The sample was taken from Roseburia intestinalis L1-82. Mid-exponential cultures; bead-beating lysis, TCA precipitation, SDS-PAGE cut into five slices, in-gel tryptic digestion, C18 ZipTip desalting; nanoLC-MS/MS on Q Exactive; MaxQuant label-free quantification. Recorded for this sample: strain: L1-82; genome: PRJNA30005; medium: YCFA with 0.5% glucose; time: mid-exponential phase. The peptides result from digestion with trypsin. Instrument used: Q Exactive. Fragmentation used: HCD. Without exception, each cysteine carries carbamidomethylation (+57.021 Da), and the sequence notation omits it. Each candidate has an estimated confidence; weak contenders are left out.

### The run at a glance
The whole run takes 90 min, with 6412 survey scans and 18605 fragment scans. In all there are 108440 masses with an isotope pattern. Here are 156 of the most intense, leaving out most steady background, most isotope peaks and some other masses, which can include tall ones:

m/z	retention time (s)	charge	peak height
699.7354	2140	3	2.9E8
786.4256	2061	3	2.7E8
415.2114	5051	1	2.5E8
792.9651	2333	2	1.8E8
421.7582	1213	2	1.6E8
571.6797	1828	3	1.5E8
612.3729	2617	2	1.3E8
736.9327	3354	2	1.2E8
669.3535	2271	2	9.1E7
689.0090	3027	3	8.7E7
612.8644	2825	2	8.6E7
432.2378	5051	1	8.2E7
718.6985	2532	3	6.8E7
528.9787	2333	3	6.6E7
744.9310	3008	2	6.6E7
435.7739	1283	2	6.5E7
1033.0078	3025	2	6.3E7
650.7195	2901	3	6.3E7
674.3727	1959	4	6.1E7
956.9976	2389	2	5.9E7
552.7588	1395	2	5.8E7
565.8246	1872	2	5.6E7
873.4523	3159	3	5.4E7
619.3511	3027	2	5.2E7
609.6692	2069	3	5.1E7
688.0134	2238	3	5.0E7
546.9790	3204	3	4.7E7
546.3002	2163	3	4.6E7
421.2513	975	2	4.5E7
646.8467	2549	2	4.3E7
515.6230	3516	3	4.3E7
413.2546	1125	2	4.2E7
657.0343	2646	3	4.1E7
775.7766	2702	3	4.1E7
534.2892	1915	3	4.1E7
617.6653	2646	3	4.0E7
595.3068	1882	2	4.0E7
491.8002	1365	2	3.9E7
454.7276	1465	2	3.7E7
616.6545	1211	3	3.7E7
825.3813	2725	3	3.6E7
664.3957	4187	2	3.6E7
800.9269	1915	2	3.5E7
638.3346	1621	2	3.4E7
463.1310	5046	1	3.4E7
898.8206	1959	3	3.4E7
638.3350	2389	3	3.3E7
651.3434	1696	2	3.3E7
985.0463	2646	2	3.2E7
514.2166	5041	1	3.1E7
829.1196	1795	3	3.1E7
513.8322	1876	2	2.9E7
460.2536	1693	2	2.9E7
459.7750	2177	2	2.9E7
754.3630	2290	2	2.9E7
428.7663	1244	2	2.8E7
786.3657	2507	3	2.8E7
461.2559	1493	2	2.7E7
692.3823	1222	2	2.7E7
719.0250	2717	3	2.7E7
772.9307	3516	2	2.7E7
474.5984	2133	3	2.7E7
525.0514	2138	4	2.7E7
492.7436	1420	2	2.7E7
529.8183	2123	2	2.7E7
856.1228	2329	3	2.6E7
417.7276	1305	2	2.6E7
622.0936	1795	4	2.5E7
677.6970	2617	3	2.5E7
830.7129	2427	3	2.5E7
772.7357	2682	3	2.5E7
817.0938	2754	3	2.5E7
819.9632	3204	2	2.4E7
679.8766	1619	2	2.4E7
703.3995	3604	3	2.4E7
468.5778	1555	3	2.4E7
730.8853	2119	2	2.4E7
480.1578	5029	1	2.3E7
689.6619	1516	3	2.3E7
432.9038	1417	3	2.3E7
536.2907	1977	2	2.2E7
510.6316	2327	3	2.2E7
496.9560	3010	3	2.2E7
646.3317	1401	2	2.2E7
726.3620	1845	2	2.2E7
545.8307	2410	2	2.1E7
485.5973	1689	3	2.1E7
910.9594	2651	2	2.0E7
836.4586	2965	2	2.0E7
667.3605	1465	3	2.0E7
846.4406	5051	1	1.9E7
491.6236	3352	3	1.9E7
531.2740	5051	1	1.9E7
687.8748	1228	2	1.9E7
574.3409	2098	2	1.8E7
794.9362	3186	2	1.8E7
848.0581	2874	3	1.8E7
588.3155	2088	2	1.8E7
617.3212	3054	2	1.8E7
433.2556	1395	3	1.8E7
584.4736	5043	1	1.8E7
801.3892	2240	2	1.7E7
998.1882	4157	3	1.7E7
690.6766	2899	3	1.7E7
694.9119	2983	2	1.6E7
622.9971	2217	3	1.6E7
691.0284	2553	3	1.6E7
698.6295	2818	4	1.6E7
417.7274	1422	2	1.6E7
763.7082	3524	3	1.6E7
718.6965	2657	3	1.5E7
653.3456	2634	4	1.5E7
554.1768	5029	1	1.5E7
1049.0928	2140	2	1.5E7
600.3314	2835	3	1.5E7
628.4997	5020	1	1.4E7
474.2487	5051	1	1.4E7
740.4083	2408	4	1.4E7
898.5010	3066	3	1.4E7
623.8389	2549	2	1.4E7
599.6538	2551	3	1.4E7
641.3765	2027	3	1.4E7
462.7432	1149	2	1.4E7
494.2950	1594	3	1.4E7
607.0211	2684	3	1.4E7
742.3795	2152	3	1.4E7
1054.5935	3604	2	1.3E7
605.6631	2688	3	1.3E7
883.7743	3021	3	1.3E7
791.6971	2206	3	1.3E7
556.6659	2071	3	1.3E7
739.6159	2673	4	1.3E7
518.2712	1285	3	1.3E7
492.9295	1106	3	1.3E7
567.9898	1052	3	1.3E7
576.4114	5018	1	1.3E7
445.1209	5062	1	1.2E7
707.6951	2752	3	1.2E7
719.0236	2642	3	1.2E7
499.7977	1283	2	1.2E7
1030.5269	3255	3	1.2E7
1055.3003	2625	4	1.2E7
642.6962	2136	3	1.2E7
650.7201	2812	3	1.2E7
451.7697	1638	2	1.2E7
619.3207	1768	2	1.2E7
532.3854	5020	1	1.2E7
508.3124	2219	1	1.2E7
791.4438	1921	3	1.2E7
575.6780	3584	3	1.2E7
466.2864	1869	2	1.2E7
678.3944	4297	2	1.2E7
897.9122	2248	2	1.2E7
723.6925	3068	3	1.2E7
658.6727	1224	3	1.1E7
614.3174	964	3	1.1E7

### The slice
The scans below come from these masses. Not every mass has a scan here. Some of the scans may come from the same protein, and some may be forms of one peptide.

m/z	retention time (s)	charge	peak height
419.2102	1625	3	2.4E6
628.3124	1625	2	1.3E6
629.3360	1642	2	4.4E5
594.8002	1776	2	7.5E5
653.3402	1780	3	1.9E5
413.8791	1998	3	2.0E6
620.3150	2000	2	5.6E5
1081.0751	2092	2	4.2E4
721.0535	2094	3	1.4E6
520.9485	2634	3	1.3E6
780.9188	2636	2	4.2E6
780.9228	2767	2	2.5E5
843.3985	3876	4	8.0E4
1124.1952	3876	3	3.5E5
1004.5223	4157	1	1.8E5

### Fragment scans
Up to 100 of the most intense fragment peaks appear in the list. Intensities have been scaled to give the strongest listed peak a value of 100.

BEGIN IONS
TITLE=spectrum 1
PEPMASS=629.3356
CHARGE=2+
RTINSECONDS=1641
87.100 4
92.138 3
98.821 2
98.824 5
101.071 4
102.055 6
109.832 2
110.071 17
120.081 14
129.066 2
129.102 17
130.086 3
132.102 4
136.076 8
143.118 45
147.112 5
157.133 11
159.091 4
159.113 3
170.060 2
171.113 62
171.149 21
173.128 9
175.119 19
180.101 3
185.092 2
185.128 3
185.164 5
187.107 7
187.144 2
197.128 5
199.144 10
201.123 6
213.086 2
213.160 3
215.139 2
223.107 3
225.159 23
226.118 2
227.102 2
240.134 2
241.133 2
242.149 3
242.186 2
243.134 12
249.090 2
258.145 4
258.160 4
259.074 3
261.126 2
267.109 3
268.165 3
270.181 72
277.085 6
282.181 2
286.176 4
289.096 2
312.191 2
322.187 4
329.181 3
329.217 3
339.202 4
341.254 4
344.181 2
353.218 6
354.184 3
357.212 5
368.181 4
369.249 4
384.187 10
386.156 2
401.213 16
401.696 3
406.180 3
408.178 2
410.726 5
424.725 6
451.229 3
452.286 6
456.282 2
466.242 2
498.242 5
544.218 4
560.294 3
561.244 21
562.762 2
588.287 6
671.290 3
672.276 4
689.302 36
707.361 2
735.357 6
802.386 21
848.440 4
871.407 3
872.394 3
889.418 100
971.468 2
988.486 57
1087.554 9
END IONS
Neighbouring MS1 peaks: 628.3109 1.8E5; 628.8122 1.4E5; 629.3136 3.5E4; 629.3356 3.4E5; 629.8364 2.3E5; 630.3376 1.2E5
Marked peaks: 175.12 (y1); 401.21 (y3); 561.24 (y4); 689.30 (y5); 802.39 (y6); 401.70 (y6++); 889.42 (y7); 988.49 (y8); 1087.55 (y9); 171.11 (b2); 270.18 (b3); 369.25 (b4); 456.28 (b5); 384.19 (y3-NH3); 544.22 (y4-NH3); 671.29 (y5-H2O); 672.28 (y5-NH3); 871.41 (y7-H2O); 872.39 (y7-NH3); 971.47 (y8-NH3); 143.12 (a2); 242.19 (a3); 341.25 (a4); 159.11 (int(VS-CO)); 171.15 (int(VV-CO)); 173.13 (int(SI-CO)); 185.16 (int(LV-CO)); 187.11 (int(VS)); 199.14 (int(VV)); 201.12 (int(SI)); 213.16 (int(LV)); 227.10 (int(PE)); 242.15 (int(IQ)); 268.17 (int(VVS-H2O)); 286.18 (int(VVS)); 289.10 (int(QC)); 329.18 (int(SIQ)); 101.07 (imm Q); 102.06 (imm E)
Sequence: GLVVSIQCPER (confidence 0.99)
Apparently also in the isolation window: ALHEHFLM(ox)EL, charge 2, m/z 628.31; its peaks: 132.10 (y1); 185.13 (b2); 322.19 (b3); 408.18 (y3); 451.23 (b4); 588.29 (b5); 735.36 (b6); 848.44 (b7)

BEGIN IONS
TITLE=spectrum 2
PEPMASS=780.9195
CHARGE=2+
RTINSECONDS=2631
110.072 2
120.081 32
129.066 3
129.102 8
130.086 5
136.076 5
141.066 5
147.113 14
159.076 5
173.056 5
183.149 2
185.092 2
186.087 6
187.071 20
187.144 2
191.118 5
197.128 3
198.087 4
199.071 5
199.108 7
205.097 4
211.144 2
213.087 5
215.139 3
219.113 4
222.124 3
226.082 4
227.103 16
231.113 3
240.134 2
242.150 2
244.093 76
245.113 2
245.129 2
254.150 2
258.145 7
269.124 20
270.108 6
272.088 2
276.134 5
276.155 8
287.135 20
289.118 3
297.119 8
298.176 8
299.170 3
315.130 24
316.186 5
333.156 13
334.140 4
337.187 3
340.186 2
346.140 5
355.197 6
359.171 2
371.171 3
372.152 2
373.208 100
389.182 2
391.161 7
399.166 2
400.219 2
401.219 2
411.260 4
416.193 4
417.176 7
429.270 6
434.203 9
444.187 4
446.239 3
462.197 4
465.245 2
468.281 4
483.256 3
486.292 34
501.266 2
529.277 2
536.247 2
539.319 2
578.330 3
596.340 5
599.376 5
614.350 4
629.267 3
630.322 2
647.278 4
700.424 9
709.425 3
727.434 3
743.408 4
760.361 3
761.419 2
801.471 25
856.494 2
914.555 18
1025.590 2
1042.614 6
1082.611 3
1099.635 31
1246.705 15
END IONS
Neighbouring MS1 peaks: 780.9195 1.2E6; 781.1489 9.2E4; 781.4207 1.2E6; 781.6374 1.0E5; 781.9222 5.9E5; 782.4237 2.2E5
Marked peaks: 147.11 (y1); 276.16 (y2); 373.21 (y3); 486.29 (y4); 599.38 (y5); 700.42 (y6); 801.47 (y7); 914.56 (y8); 1042.61 (y9); 1099.64 (y10); 1246.71 (y11); 187.07 (b2); 244.09 (b3); 315.13 (b4); 462.20 (b5); 647.28 (b7); 760.36 (b8); 129.10 (y1-H2O); 130.09 (y1-NH3); 258.15 (y2-H2O); 355.20 (y3-H2O); 468.28 (y4-H2O); 1025.59 (y9-NH3); 1082.61 (y10-NH3); 226.08 (b3-H2O); 297.12 (b4-H2O); 444.19 (b5-H2O); 629.27 (b7-H2O); 159.08 (a2); 287.14 (a4); 434.20 (a5); 129.07 (int(GA)); 173.06 (int(DG)); 183.15 (int(LP-CO)); 186.09 (int(GQ)); 187.14 (int(IT-CO)); 191.12 (int(AF-CO)); 197.13 (int(IT-H2O)); 199.11 (int(PE-CO)); 205.10 (int(FG)); 211.14 (int(LP)); 215.14 (int(IT)); 219.11 (int(AF)); 227.10 (int(PE)); 242.15 (int(QI)); 276.13 (int(GAF)); 298.18 (int(ITT-H2O)); 299.17 (int(GQI)); 316.19 (int(ITT)); 333.16 (int(FGQ)); 340.19 (int(LPE)); 391.16 (int(DGAF)); 400.22 (int(GQIT)); 429.27 (int(ITTI)); 446.24 (int(FGQI)); 120.08 (imm F)
Sequence: ADGAFGQITTILPEK (confidence 0.99)

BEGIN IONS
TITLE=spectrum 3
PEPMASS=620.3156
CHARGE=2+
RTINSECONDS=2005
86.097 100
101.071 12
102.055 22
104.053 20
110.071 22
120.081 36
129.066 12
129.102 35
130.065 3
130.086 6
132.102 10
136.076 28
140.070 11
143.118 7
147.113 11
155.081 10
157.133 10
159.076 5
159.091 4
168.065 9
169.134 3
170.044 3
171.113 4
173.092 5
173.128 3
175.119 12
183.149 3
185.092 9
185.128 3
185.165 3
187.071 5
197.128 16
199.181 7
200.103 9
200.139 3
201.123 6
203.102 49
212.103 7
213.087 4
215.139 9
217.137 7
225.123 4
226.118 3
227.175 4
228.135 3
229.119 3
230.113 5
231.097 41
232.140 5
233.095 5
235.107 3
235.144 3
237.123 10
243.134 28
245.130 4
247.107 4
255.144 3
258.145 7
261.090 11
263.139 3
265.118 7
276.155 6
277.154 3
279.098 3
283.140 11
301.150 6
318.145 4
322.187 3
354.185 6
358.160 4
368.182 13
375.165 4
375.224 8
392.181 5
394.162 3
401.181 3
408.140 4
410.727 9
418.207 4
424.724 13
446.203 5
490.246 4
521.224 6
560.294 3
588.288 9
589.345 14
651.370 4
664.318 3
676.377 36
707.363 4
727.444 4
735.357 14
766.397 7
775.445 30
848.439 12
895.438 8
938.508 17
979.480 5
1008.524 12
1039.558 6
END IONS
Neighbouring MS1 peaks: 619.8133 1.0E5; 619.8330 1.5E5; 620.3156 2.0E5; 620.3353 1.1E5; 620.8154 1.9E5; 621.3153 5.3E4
Marked peaks: 132.10 (y1); 392.18 (y3); 185.13 (b2); 322.19 (b3); 588.29 (b5); 735.36 (b6); 368.18 (b6++); 848.44 (b7); 424.72 (b7++); 979.48 (b8); 490.25 (b8++); 243.13 (y2-H2O); 157.13 (a2); 560.29 (a5); 707.36 (a6); 86.10 (imm L/I); 102.06 (imm E); 104.05 (imm M); 110.07 (imm H); 120.08 (imm F)
Sequence: ALHEHFLMEL (confidence 0.99)

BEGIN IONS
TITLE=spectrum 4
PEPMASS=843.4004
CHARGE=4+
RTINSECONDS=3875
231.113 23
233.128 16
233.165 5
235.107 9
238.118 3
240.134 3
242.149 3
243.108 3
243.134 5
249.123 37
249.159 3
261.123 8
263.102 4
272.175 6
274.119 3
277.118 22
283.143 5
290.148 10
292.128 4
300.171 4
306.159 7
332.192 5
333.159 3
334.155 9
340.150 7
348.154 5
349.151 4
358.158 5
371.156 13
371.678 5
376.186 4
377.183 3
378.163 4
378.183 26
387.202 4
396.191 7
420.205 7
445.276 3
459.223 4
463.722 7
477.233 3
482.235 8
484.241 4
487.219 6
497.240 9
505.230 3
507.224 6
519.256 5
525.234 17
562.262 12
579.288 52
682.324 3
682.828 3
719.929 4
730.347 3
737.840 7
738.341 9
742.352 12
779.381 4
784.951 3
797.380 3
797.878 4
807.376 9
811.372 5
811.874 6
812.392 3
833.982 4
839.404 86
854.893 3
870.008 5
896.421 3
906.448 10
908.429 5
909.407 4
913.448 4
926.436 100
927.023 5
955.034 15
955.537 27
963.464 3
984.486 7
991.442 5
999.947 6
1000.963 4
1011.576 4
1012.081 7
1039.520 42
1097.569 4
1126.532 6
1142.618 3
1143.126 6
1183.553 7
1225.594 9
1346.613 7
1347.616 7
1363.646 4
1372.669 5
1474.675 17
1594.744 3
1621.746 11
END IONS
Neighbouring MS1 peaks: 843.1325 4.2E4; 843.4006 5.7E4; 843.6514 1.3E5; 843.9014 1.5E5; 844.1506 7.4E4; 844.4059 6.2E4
Marked peaks: 482.24 (y4); 579.29 (y5); 290.15 (y5++); 742.35 (y6); 371.68 (y6++); 839.40 (y7); 420.21 (y7++); 926.44 (y8); 463.72 (y8++); 1039.52 (y9); 1225.59 (y10); 1372.67 (y11); 249.12 (b2); 396.19 (b3); 525.23 (b4); 999.95 (b17++); 562.26 (y5-NH3); 908.43 (y8-H2O); 909.41 (y8-NH3); 231.11 (b2-H2O); 378.18 (b3-H2O); 507.22 (b4-H2O); 991.44 (b17-NH3++); 497.24 (a4); 233.13 (int(PY-CO)); 261.12 (int(PY)); 272.18 (int(LW-CO)); 277.12 (int(FE)); 292.13 (int(YQ)); 300.17 (int(LW)); 306.16 (int(FW-CO)); 334.16 (int(FW)); 348.15 (int(SPY)); 349.15 (int(GYQ)); 371.16 (int(PSAD)); 377.18 (int(VGYG)); 378.16 (int(TFE)); 387.20 (int(WIS)); 484.24 (int(PSADL))
Sequence: FTFEPSADLWHVGYGYQFWISPYPGSYR (confidence 0.90)

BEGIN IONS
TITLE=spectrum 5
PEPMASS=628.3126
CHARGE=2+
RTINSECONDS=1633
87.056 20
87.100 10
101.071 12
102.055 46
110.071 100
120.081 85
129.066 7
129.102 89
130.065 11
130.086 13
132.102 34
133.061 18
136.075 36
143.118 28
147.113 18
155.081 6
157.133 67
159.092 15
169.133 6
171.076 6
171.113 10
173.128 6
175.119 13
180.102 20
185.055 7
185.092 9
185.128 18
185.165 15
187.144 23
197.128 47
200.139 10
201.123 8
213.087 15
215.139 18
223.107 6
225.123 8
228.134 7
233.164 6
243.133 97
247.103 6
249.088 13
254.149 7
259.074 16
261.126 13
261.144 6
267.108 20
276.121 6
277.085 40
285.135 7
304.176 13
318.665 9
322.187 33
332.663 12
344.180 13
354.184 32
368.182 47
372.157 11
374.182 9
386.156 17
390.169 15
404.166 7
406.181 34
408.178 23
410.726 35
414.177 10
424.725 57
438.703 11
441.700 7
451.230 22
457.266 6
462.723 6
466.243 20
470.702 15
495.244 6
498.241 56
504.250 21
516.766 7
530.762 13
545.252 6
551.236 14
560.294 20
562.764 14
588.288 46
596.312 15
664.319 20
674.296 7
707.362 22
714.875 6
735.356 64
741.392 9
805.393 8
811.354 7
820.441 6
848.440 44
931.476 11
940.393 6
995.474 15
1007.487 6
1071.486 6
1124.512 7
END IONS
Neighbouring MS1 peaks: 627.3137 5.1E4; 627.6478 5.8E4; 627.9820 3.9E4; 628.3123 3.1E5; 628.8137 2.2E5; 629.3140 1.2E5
Against scan 3, the neutral mass is about 15.99 Da heavier. The peaks in common include that scan's b2, b3, b5, b6, b6++, b7, b7++ and y1. Shifted by that mass, divided by the ion's charge: scan 3's b8 to 995.47, b8++ to 498.24, y3 to 408.18.
Marked peaks: 132.10 (y1); 261.14 (y2); 408.18 (y3); 805.39 (y6); 1071.49 (y8); 185.13 (b2); 322.19 (b3); 451.23 (b4); 588.29 (b5); 735.36 (b6); 368.18 (b6++); 848.44 (b7); 424.73 (b7++); 995.47 (b8); 498.24 (b8++); 1124.51 (b9); 562.76 (b9++); 243.13 (y2-H2O); 344.18 (y3-CH4SO); 390.17 (y3-H2O); 457.27 (y4-CH4SO); 741.39 (y6-CH4SO); 1007.49 (y8-CH4SO); 304.18 (b3-H2O); 931.48 (b8-CH4SO); 157.13 (a2); 560.29 (a5); 707.36 (a6); 820.44 (a7); 596.31 (precursor-CH4SO++); 249.09 (int(M(ox)E-CO)); 259.07 (int(M(ox)E-H2O)); 261.13 (int(LM(ox))); 267.11 (int(HE)); 277.09 (int(M(ox)E)); 285.14 (int(HF)); 386.16 (int(HEH-H2O)); 404.17 (int(HEH)); 414.18 (int(EHF)); 545.25 (int(HFLM(ox))); 551.24 (int(HEHF)); 102.06 (imm E); 110.07 (imm H); 120.08 (imm F)
Sequence: ALHEHFLM(ox)EL (confidence 0.99)

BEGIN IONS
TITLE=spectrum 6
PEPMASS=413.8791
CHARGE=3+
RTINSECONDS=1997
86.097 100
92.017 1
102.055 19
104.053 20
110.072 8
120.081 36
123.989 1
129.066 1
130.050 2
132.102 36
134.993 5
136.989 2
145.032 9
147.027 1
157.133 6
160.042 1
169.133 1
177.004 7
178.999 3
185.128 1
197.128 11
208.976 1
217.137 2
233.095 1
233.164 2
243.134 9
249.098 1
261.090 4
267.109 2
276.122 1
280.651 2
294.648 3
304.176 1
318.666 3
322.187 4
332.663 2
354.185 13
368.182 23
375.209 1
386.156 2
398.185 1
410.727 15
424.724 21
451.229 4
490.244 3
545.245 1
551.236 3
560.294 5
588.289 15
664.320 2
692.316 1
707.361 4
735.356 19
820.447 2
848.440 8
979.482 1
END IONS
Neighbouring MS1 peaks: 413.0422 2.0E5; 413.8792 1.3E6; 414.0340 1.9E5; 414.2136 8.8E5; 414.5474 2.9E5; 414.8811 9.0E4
The same neutral mass as scan 3, in a different charge state and at about the same time. The peaks in common include scan 3's b5, b6, b6++, b7, b7++, b8, b8++ and y1.
Marked peaks: 132.10 (y1); 185.13 (b2); 322.19 (b3); 451.23 (b4); 588.29 (b5); 294.65 (b5++); 735.36 (b6); 368.18 (b6++); 848.44 (b7); 424.72 (b7++); 979.48 (b8); 490.24 (b8++); 243.13 (y2-H2O); 304.18 (b3-H2O); 157.13 (a2); 560.29 (a5); 707.36 (a6); 820.45 (a7); 233.10 (int(ME-CO)); 249.10 (int(HE-H2O)); 261.09 (int(ME)); 267.11 (int(HE)); 551.24 (int(HEHF)); 86.10 (imm L/I); 102.06 (imm E); 104.05 (imm M); 110.07 (imm H); 120.08 (imm F)
Sequence: ALHEHFLMEL (confidence 0.99)

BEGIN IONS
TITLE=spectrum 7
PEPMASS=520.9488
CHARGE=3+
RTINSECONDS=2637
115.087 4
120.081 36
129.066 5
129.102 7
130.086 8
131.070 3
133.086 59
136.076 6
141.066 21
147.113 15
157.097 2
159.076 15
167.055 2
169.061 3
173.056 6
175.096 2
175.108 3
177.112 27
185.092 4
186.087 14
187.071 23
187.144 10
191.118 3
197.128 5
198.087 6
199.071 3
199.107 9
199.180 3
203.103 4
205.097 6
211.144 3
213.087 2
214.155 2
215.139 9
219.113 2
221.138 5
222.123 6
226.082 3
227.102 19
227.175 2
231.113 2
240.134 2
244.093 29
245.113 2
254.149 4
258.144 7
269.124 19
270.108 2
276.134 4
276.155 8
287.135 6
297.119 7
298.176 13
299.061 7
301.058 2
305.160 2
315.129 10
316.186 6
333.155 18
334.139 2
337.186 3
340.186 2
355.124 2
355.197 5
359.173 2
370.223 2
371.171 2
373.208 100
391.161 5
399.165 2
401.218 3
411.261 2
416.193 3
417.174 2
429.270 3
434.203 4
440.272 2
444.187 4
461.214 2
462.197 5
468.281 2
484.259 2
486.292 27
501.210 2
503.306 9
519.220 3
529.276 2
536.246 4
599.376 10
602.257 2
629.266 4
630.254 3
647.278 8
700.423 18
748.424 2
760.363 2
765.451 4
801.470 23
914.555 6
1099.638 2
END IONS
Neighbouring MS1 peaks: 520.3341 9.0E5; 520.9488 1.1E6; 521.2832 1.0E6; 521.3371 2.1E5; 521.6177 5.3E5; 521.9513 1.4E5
The same neutral mass as scan 2, in a different charge state and at about the same time. The peaks in common include scan 2's y2, y3, y4, y5, y6, y7, y8 and y10.
Marked peaks: 147.11 (y1); 276.16 (y2); 373.21 (y3); 486.29 (y4); 599.38 (y5); 700.42 (y6); 801.47 (y7); 914.56 (y8); 1099.64 (y10); 187.07 (b2); 244.09 (b3); 315.13 (b4); 462.20 (b5); 519.22 (b6); 647.28 (b7); 760.36 (b8); 129.10 (y1-H2O); 130.09 (y1-NH3); 258.14 (y2-H2O); 355.20 (y3-H2O); 468.28 (y4-H2O); 169.06 (b2-H2O); 226.08 (b3-H2O); 297.12 (b4-H2O); 444.19 (b5-H2O); 501.21 (b6-H2O); 629.27 (b7-H2O); 630.25 (b7-NH3); 159.08 (a2); 287.14 (a4); 434.20 (a5); 129.07 (int(GA)); 173.06 (int(DG)); 175.11 (int(TT-CO)); 185.09 (int(TT-H2O)); 186.09 (int(GQ)); 187.14 (int(IT-CO)); 191.12 (int(AF-CO)); 197.13 (int(IT-H2O)); 199.11 (int(PE-CO)); 199.18 (int(IL-CO)); 203.10 (int(TT)); 205.10 (int(FG)); 211.14 (int(LP)); 215.14 (int(IT)); 219.11 (int(AF)); 227.10 (int(PE)); 227.18 (int(IL)); 276.13 (int(GAF)); 298.18 (int(ITT-H2O)); 316.19 (int(ITT)); 333.16 (int(FGQ)); 340.19 (int(LPE)); 391.16 (int(DGAF)); 429.27 (int(ITTI)); 120.08 (imm F)
Sequence: ADGAFGQITTILPEK (confidence 0.99)

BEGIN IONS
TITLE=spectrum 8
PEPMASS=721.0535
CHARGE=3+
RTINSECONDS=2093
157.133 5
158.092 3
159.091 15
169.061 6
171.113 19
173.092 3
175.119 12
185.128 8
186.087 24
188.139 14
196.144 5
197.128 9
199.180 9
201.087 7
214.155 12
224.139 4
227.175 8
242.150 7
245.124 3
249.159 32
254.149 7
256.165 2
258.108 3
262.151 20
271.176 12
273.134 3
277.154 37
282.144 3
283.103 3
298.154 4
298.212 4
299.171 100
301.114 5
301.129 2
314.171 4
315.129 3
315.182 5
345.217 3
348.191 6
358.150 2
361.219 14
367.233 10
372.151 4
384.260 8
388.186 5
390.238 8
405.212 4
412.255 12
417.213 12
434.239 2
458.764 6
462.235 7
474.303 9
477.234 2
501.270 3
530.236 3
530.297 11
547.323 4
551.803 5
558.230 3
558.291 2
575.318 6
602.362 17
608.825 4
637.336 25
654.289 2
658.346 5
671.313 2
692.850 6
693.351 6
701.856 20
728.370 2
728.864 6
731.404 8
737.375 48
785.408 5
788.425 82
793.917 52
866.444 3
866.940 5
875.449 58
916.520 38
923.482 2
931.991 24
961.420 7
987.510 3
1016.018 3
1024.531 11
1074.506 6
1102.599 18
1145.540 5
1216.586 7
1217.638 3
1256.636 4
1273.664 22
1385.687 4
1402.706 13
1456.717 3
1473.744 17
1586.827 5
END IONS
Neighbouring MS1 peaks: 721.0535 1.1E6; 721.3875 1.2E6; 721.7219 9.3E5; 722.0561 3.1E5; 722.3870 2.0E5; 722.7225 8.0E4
Marked peaks: 175.12 (y1); 262.15 (y2); 361.22 (y3); 474.30 (y4); 602.36 (y5); 731.40 (y6); 788.43 (y7); 916.52 (y8); 458.76 (y8++); 1102.60 (y9); 551.80 (y9++); 608.83 (y10++); 1273.66 (y11); 637.34 (y11++); 1402.71 (y12); 701.86 (y12++); 1473.74 (y13); 737.38 (y13++); 1586.83 (y14); 793.92 (y14++); 875.45 (y15++); 931.99 (y16++); 1024.53 (y18++); 171.11 (b2); 299.17 (b3); 412.26 (b4); 575.32 (b5); 158.09 (y1-NH3); 245.12 (y2-NH3); 1256.64 (y11-NH3); 1385.69 (y12-NH3); 692.85 (y12-H2O++); 1456.72 (y13-NH3); 728.37 (y13-H2O++); 728.86 (y13-NH3++); 785.41 (y14-NH3++); 866.44 (y15-H2O++); 866.94 (y15-NH3++); 923.48 (y16-NH3++); 987.51 (y17-NH3++); 1016.02 (y18-NH3++); 282.14 (b3-NH3); 558.29 (b5-NH3); 271.18 (a3); 384.26 (a4); 547.32 (a5); 157.13 (int(LA-CO)); 173.09 (int(AE-CO)); 185.13 (int(LA)); 186.09 (int(GQ)); 201.09 (int(AE)); 214.16 (int(QL-CO)); 242.15 (int(QL)); 249.16 (int(LY-CO)); 258.11 (int(EQ)); 273.13 (int(NW-CO)); 277.15 (int(LY)); 283.10 (int(EGN-H2O)); 301.11 (int(EGN)); 301.13 (int(NW)); 314.17 (int(LAE)); 315.13 (int(GEQ)); 315.18 (int(WK)); 348.19 (int(YLA)); 358.15 (int(GNW)); 372.15 (int(AEGN)); 390.24 (int(LYL)); 405.21 (int(QLY)); 462.24 (int(GQLY)); 477.23 (int(YLAE)); 159.09 (imm W); 693.35 (y12-H2O++ 13C)
Sequence: LGQLYLAEGNWKGEQIVSR (confidence 0.99)

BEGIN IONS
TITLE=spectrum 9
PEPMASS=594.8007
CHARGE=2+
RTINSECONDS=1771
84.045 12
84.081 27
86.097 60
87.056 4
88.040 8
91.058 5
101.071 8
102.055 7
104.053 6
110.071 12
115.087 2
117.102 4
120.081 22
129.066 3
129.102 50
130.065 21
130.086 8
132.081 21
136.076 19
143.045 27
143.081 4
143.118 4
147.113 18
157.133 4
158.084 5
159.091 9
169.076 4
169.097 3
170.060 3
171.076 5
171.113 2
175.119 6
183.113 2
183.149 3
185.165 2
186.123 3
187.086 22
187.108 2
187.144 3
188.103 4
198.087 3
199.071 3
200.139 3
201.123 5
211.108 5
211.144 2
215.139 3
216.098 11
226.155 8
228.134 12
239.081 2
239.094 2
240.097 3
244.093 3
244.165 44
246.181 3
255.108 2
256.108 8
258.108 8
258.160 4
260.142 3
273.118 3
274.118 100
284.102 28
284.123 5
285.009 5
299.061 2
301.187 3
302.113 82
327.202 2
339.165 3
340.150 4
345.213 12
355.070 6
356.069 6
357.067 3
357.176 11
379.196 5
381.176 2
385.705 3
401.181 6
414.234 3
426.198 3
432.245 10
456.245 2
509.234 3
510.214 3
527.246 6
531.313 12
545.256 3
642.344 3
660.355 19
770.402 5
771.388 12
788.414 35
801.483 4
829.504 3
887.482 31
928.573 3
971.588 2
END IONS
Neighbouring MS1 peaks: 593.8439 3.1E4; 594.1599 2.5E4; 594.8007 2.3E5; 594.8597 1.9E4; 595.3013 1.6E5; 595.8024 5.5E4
Marked peaks: 147.11 (y1); 244.17 (y2); 345.21 (y3); 432.25 (y4); 531.31 (y5); 660.36 (y6); 788.41 (y7); 887.48 (y8); 302.11 (b2); 401.18 (b3); 129.10 (y1-H2O); 130.09 (y1-NH3); 226.16 (y2-H2O); 327.20 (y3-H2O); 414.23 (y4-H2O); 642.34 (y6-H2O); 770.40 (y7-H2O); 771.39 (y7-NH3); 385.71 (y7-H2O++); 284.10 (b2-H2O); 88.04 (a1); 274.12 (a2); 169.10 (int(VS-H2O)); 187.11 (int(VS)); 200.14 (int(VQ-CO)); 228.13 (int(VQ)); 240.10 (int(QE-H2O)); 258.11 (int(QE)); 339.17 (int(VQE-H2O)); 357.18 (int(VQE)); 456.25 (int(VQEV)); 84.05 (imm E-H2O); 84.08 (imm K-NH3); 101.07 (imm Q); 102.06 (imm E); 159.09 (imm W)
Sequence: DWVQEVSTPK (confidence 0.99)

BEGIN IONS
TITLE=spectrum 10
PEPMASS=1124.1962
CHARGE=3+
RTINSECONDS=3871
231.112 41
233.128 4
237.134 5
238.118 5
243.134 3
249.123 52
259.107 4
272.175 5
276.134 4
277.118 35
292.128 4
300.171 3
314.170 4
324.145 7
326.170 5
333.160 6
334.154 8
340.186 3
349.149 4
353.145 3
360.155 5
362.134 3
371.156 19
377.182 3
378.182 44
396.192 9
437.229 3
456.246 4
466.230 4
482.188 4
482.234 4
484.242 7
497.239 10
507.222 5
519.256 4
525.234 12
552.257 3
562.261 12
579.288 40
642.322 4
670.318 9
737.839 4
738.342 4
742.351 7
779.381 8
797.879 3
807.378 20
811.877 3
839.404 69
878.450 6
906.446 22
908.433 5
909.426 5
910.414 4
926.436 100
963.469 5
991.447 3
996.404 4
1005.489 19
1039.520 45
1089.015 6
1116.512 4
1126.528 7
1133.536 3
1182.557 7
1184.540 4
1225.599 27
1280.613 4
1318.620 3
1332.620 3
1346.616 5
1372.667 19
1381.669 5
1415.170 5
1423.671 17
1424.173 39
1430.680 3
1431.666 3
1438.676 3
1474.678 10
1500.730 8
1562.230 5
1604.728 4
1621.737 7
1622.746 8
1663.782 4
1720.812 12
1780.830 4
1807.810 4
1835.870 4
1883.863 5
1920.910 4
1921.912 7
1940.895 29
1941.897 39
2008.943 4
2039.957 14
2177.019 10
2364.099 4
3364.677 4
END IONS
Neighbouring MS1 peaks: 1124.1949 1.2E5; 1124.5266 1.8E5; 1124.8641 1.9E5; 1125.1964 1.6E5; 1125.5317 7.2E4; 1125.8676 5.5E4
The same neutral mass as scan 4, in a different charge state and at about the same time. The peaks in common include that scan's y4, y5, y6, y7, y8, y9, y10 and y11.
Marked peaks: 482.23 (y4); 579.29 (y5); 742.35 (y6); 839.40 (y7); 926.44 (y8); 1039.52 (y9); 1225.60 (y10); 1372.67 (y11); 1500.73 (y12); 1663.78 (y13); 1720.81 (y14); 1883.86 (y15); 1940.90 (y16); 2039.96 (y17); 2177.02 (y18); 1089.02 (y18++); 1423.67 (y24++); 249.12 (b2); 396.19 (b3); 525.23 (b4); 1430.68 (b12); 562.26 (y5-NH3); 908.43 (y8-H2O); 231.11 (b2-H2O); 378.18 (b3-H2O); 507.22 (b4-H2O); 991.45 (b17-NH3++); 497.24 (a4); 237.13 (int(HV)); 259.11 (int(FE-H2O)); 272.18 (int(LW-CO)); 276.13 (int(QF)); 277.12 (int(FE)); 292.13 (int(YQ)); 300.17 (int(LW)); 324.15 (int(WH)); 334.15 (int(FW)); 349.15 (int(GYQ)); 371.16 (int(PSAD)); 377.18 (int(VGYG)); 437.23 (int(LWH)); 484.24 (int(PSADL)); 552.26 (int(DLWH)); 670.32 (int(PSADLW)); 1424.17 (y24++ 13C); 1941.90 (y16 13C)
Sequence: FTFEPSADLWHVGYGYQFWISPYPGSYR (confidence 0.99)

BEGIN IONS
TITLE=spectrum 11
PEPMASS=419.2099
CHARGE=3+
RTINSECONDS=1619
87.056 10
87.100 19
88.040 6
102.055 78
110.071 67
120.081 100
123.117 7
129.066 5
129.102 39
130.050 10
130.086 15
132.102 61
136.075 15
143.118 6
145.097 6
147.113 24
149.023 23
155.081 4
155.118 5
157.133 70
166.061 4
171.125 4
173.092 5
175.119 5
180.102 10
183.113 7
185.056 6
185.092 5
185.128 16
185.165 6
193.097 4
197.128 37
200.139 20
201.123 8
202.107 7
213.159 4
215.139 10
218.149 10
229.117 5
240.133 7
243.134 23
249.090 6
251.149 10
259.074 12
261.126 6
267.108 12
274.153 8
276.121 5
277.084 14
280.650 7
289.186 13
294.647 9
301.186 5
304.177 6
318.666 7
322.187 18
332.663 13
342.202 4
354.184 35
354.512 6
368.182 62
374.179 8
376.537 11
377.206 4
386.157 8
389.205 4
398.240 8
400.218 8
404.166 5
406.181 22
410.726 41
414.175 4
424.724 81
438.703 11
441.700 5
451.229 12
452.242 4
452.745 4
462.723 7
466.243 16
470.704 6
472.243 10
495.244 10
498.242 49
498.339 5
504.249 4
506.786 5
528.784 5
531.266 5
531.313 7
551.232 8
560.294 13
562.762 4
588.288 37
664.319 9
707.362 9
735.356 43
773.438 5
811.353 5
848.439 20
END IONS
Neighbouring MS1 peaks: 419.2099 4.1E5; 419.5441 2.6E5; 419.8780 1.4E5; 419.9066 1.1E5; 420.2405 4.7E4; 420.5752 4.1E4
Same neutral mass as scan 5, at another charge and at about the same time. Shared peaks include scan 5's b5, b6, b6++, b7, b7++, b8++, b9++ and y1.
Marked peaks: 132.10 (y1); 185.13 (b2); 322.19 (b3); 451.23 (b4); 588.29 (b5); 294.65 (b5++); 735.36 (b6); 368.18 (b6++); 848.44 (b7); 424.72 (b7++); 498.24 (b8++); 562.76 (b9++); 243.13 (y2-H2O); 304.18 (b3-H2O); 157.13 (a2); 560.29 (a5); 707.36 (a6); 249.09 (int(M(ox)E-CO)); 251.15 (int(LH)); 259.07 (int(M(ox)E-H2O)); 261.13 (int(LM(ox))); 267.11 (int(HE)); 277.08 (int(M(ox)E)); 386.16 (int(HEH-H2O)); 404.17 (int(HEH)); 414.18 (int(EHF)); 551.23 (int(HEHF)); 102.06 (imm E); 110.07 (imm H); 120.08 (imm F)
Sequence: ALHEHFLM(ox)EL (confidence 0.99)

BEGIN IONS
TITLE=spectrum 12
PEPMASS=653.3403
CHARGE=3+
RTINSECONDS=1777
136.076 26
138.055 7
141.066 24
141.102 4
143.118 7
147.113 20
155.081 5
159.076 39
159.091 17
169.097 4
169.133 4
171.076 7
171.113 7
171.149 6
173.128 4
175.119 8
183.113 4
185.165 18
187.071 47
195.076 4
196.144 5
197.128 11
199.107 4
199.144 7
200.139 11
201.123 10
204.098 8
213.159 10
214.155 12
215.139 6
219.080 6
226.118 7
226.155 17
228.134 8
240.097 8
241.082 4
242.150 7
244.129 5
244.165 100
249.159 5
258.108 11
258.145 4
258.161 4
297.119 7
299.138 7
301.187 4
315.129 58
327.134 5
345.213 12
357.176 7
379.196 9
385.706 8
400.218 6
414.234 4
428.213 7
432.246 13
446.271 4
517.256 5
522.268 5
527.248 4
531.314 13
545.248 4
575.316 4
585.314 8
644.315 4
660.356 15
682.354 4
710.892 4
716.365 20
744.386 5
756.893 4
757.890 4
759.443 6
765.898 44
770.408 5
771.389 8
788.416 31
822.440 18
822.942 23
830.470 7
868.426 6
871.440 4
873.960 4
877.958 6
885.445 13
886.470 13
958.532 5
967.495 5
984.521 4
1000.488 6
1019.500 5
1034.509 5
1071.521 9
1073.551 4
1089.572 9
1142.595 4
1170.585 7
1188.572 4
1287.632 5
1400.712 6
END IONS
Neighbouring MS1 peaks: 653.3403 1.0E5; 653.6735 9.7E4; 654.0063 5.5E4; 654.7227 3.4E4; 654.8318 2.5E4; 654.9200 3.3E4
Compared with scan 9, the neutral mass is about 769.41 Da heavier. The peaks in common include scan 9's y1, y2, y3, y4, y5, y6 and y7. Moved by the same mass: scan 9's b2 to 1071.52 (b9 here), b3 to 1170.59 (b10 here).
Marked peaks: 147.11 (y1); 244.17 (y2); 345.21 (y3); 432.25 (y4); 531.31 (y5); 660.36 (y6); 788.42 (y7); 716.37 (y12++); 765.90 (y13++); 822.44 (y14++); 886.47 (y15++); 187.07 (b2); 315.13 (b3); 428.21 (b4); 770.41 (b7); 885.45 (b8); 1071.52 (b9); 1170.59 (b10); 226.16 (y2-H2O); 414.23 (y4-H2O); 771.39 (y7-NH3); 756.89 (y13-H2O++); 877.96 (y15-NH3++); 297.12 (b3-H2O); 159.08 (a2); 400.22 (a4); 1142.60 (a10); 171.11 (int(TP-CO)); 185.17 (int(IV-CO)); 199.11 (int(TP)); 200.14 (int(VQ-CO)); 213.16 (int(IV)); 214.16 (int(QI-CO)); 228.13 (int(VQ)); 240.10 (int(EQ-H2O)); 242.15 (int(QI)); 258.11 (int(EQ)); 357.18 (int(VQE)); 545.25 (int(SRDW)); 159.09 (imm W); 822.94 (y14++ 13C)
Sequence: GEQIVSRDWVQEVSTPK (confidence 0.99)
Apparently also in the isolation window: AM(ox)MQAAIEGLTR, charge 2, m/z 654.33; its peaks: 175.12 (y1); 219.08 (b2); 446.27 (y4); 575.32 (y5); 830.47 (y8); 958.53 (y9); 1089.57 (y10)

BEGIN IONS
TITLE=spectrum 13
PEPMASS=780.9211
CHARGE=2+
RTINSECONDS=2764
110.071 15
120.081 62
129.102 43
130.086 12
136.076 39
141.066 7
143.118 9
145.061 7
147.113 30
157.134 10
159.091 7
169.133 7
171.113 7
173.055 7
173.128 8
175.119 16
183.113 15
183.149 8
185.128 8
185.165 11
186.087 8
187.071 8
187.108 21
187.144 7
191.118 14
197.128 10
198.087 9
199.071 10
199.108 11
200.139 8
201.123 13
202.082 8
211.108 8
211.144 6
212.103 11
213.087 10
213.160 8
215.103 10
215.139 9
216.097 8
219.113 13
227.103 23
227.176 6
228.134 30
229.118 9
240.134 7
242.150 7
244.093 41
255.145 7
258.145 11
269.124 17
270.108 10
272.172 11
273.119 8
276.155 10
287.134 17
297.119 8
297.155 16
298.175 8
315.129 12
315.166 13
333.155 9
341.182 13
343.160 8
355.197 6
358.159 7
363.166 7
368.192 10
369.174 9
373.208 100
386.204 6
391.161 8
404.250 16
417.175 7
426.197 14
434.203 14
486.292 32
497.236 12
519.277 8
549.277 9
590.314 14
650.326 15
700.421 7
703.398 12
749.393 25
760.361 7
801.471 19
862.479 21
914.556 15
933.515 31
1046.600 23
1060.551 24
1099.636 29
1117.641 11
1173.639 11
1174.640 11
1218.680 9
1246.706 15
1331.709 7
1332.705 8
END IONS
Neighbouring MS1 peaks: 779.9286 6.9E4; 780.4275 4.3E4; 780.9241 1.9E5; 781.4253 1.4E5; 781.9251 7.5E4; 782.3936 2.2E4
Same neutral mass as scan 7, at another charge, but 2 min later. Shared peaks include that scan's y1, y2, y3, y4, y6, y7, y8 and y10.
Marked peaks: 147.11 (y1); 276.16 (y2); 373.21 (y3); 486.29 (y4); 700.42 (y6); 801.47 (y7); 914.56 (y8); 1099.64 (y10); 1246.71 (y11); 187.07 (b2); 244.09 (b3); 315.13 (b4); 760.36 (b8); 129.10 (y1-H2O); 130.09 (y1-NH3); 258.15 (y2-H2O); 355.20 (y3-H2O); 297.12 (b4-H2O); 216.10 (a3); 287.13 (a4); 333.16 (int(FGQ)); 391.16 (int(DGAF)); 120.08 (imm F)
Sequence: ADGAFGQITTILPEK (confidence 0.99)
Apparently also in the isolation window: LNSAIDELLADGTVK, charge 2, m/z 779.92; its peaks: 228.13 (b2); 315.17 (b3); 386.20 (b4); 404.25 (y4); 519.28 (y5); 590.31 (y6); 703.40 (y7); 1060.55 (y10); 1173.64 (y11); 1331.71 (y13)

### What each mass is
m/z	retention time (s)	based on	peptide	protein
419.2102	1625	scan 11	ALHEHFLM(ox)EL	Beta-lactamase (C7GA96)
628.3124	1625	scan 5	ALHEHFLM(ox)EL	Beta-lactamase (C7GA96)
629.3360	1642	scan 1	GLVVSIQCPER	Beta-lactamase (C7GA96)
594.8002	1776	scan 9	DWVQEVSTPK	Beta-lactamase (C7GA96)
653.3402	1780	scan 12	GEQIVSRDWVQEVSTPK	Beta-lactamase (C7GA96)
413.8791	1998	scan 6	ALHEHFLMEL	Beta-lactamase (C7GA96)
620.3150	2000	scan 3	ALHEHFLMEL	Beta-lactamase (C7GA96)
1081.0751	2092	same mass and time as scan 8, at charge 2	LGQLYLAEGNWKGEQIVSR	Beta-lactamase (C7GA96)
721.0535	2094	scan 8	LGQLYLAEGNWKGEQIVSR	Beta-lactamase (C7GA96)
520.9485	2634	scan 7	ADGAFGQITTILPEK	Beta-lactamase (C7GA96)
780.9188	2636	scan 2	ADGAFGQITTILPEK	Beta-lactamase (C7GA96)
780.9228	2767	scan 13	ADGAFGQITTILPEK	Beta-lactamase (C7GA96)
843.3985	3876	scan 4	FTFEPSADLWHVGYGYQFWISPYPGSYR	Beta-lactamase (C7GA96)
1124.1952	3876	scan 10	FTFEPSADLWHVGYGYQFWISPYPGSYR	Beta-lactamase (C7GA96)
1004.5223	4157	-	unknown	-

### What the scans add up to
- Scans 1, 2, 3, 4, 5, 6, 7, 8, 9, 10, 11, 12 and 13: 7 peptides of Beta-lactamase (RIL182_02965, C7GA96). These scans cover residues 205-287 and 296-305 of its 305 residues.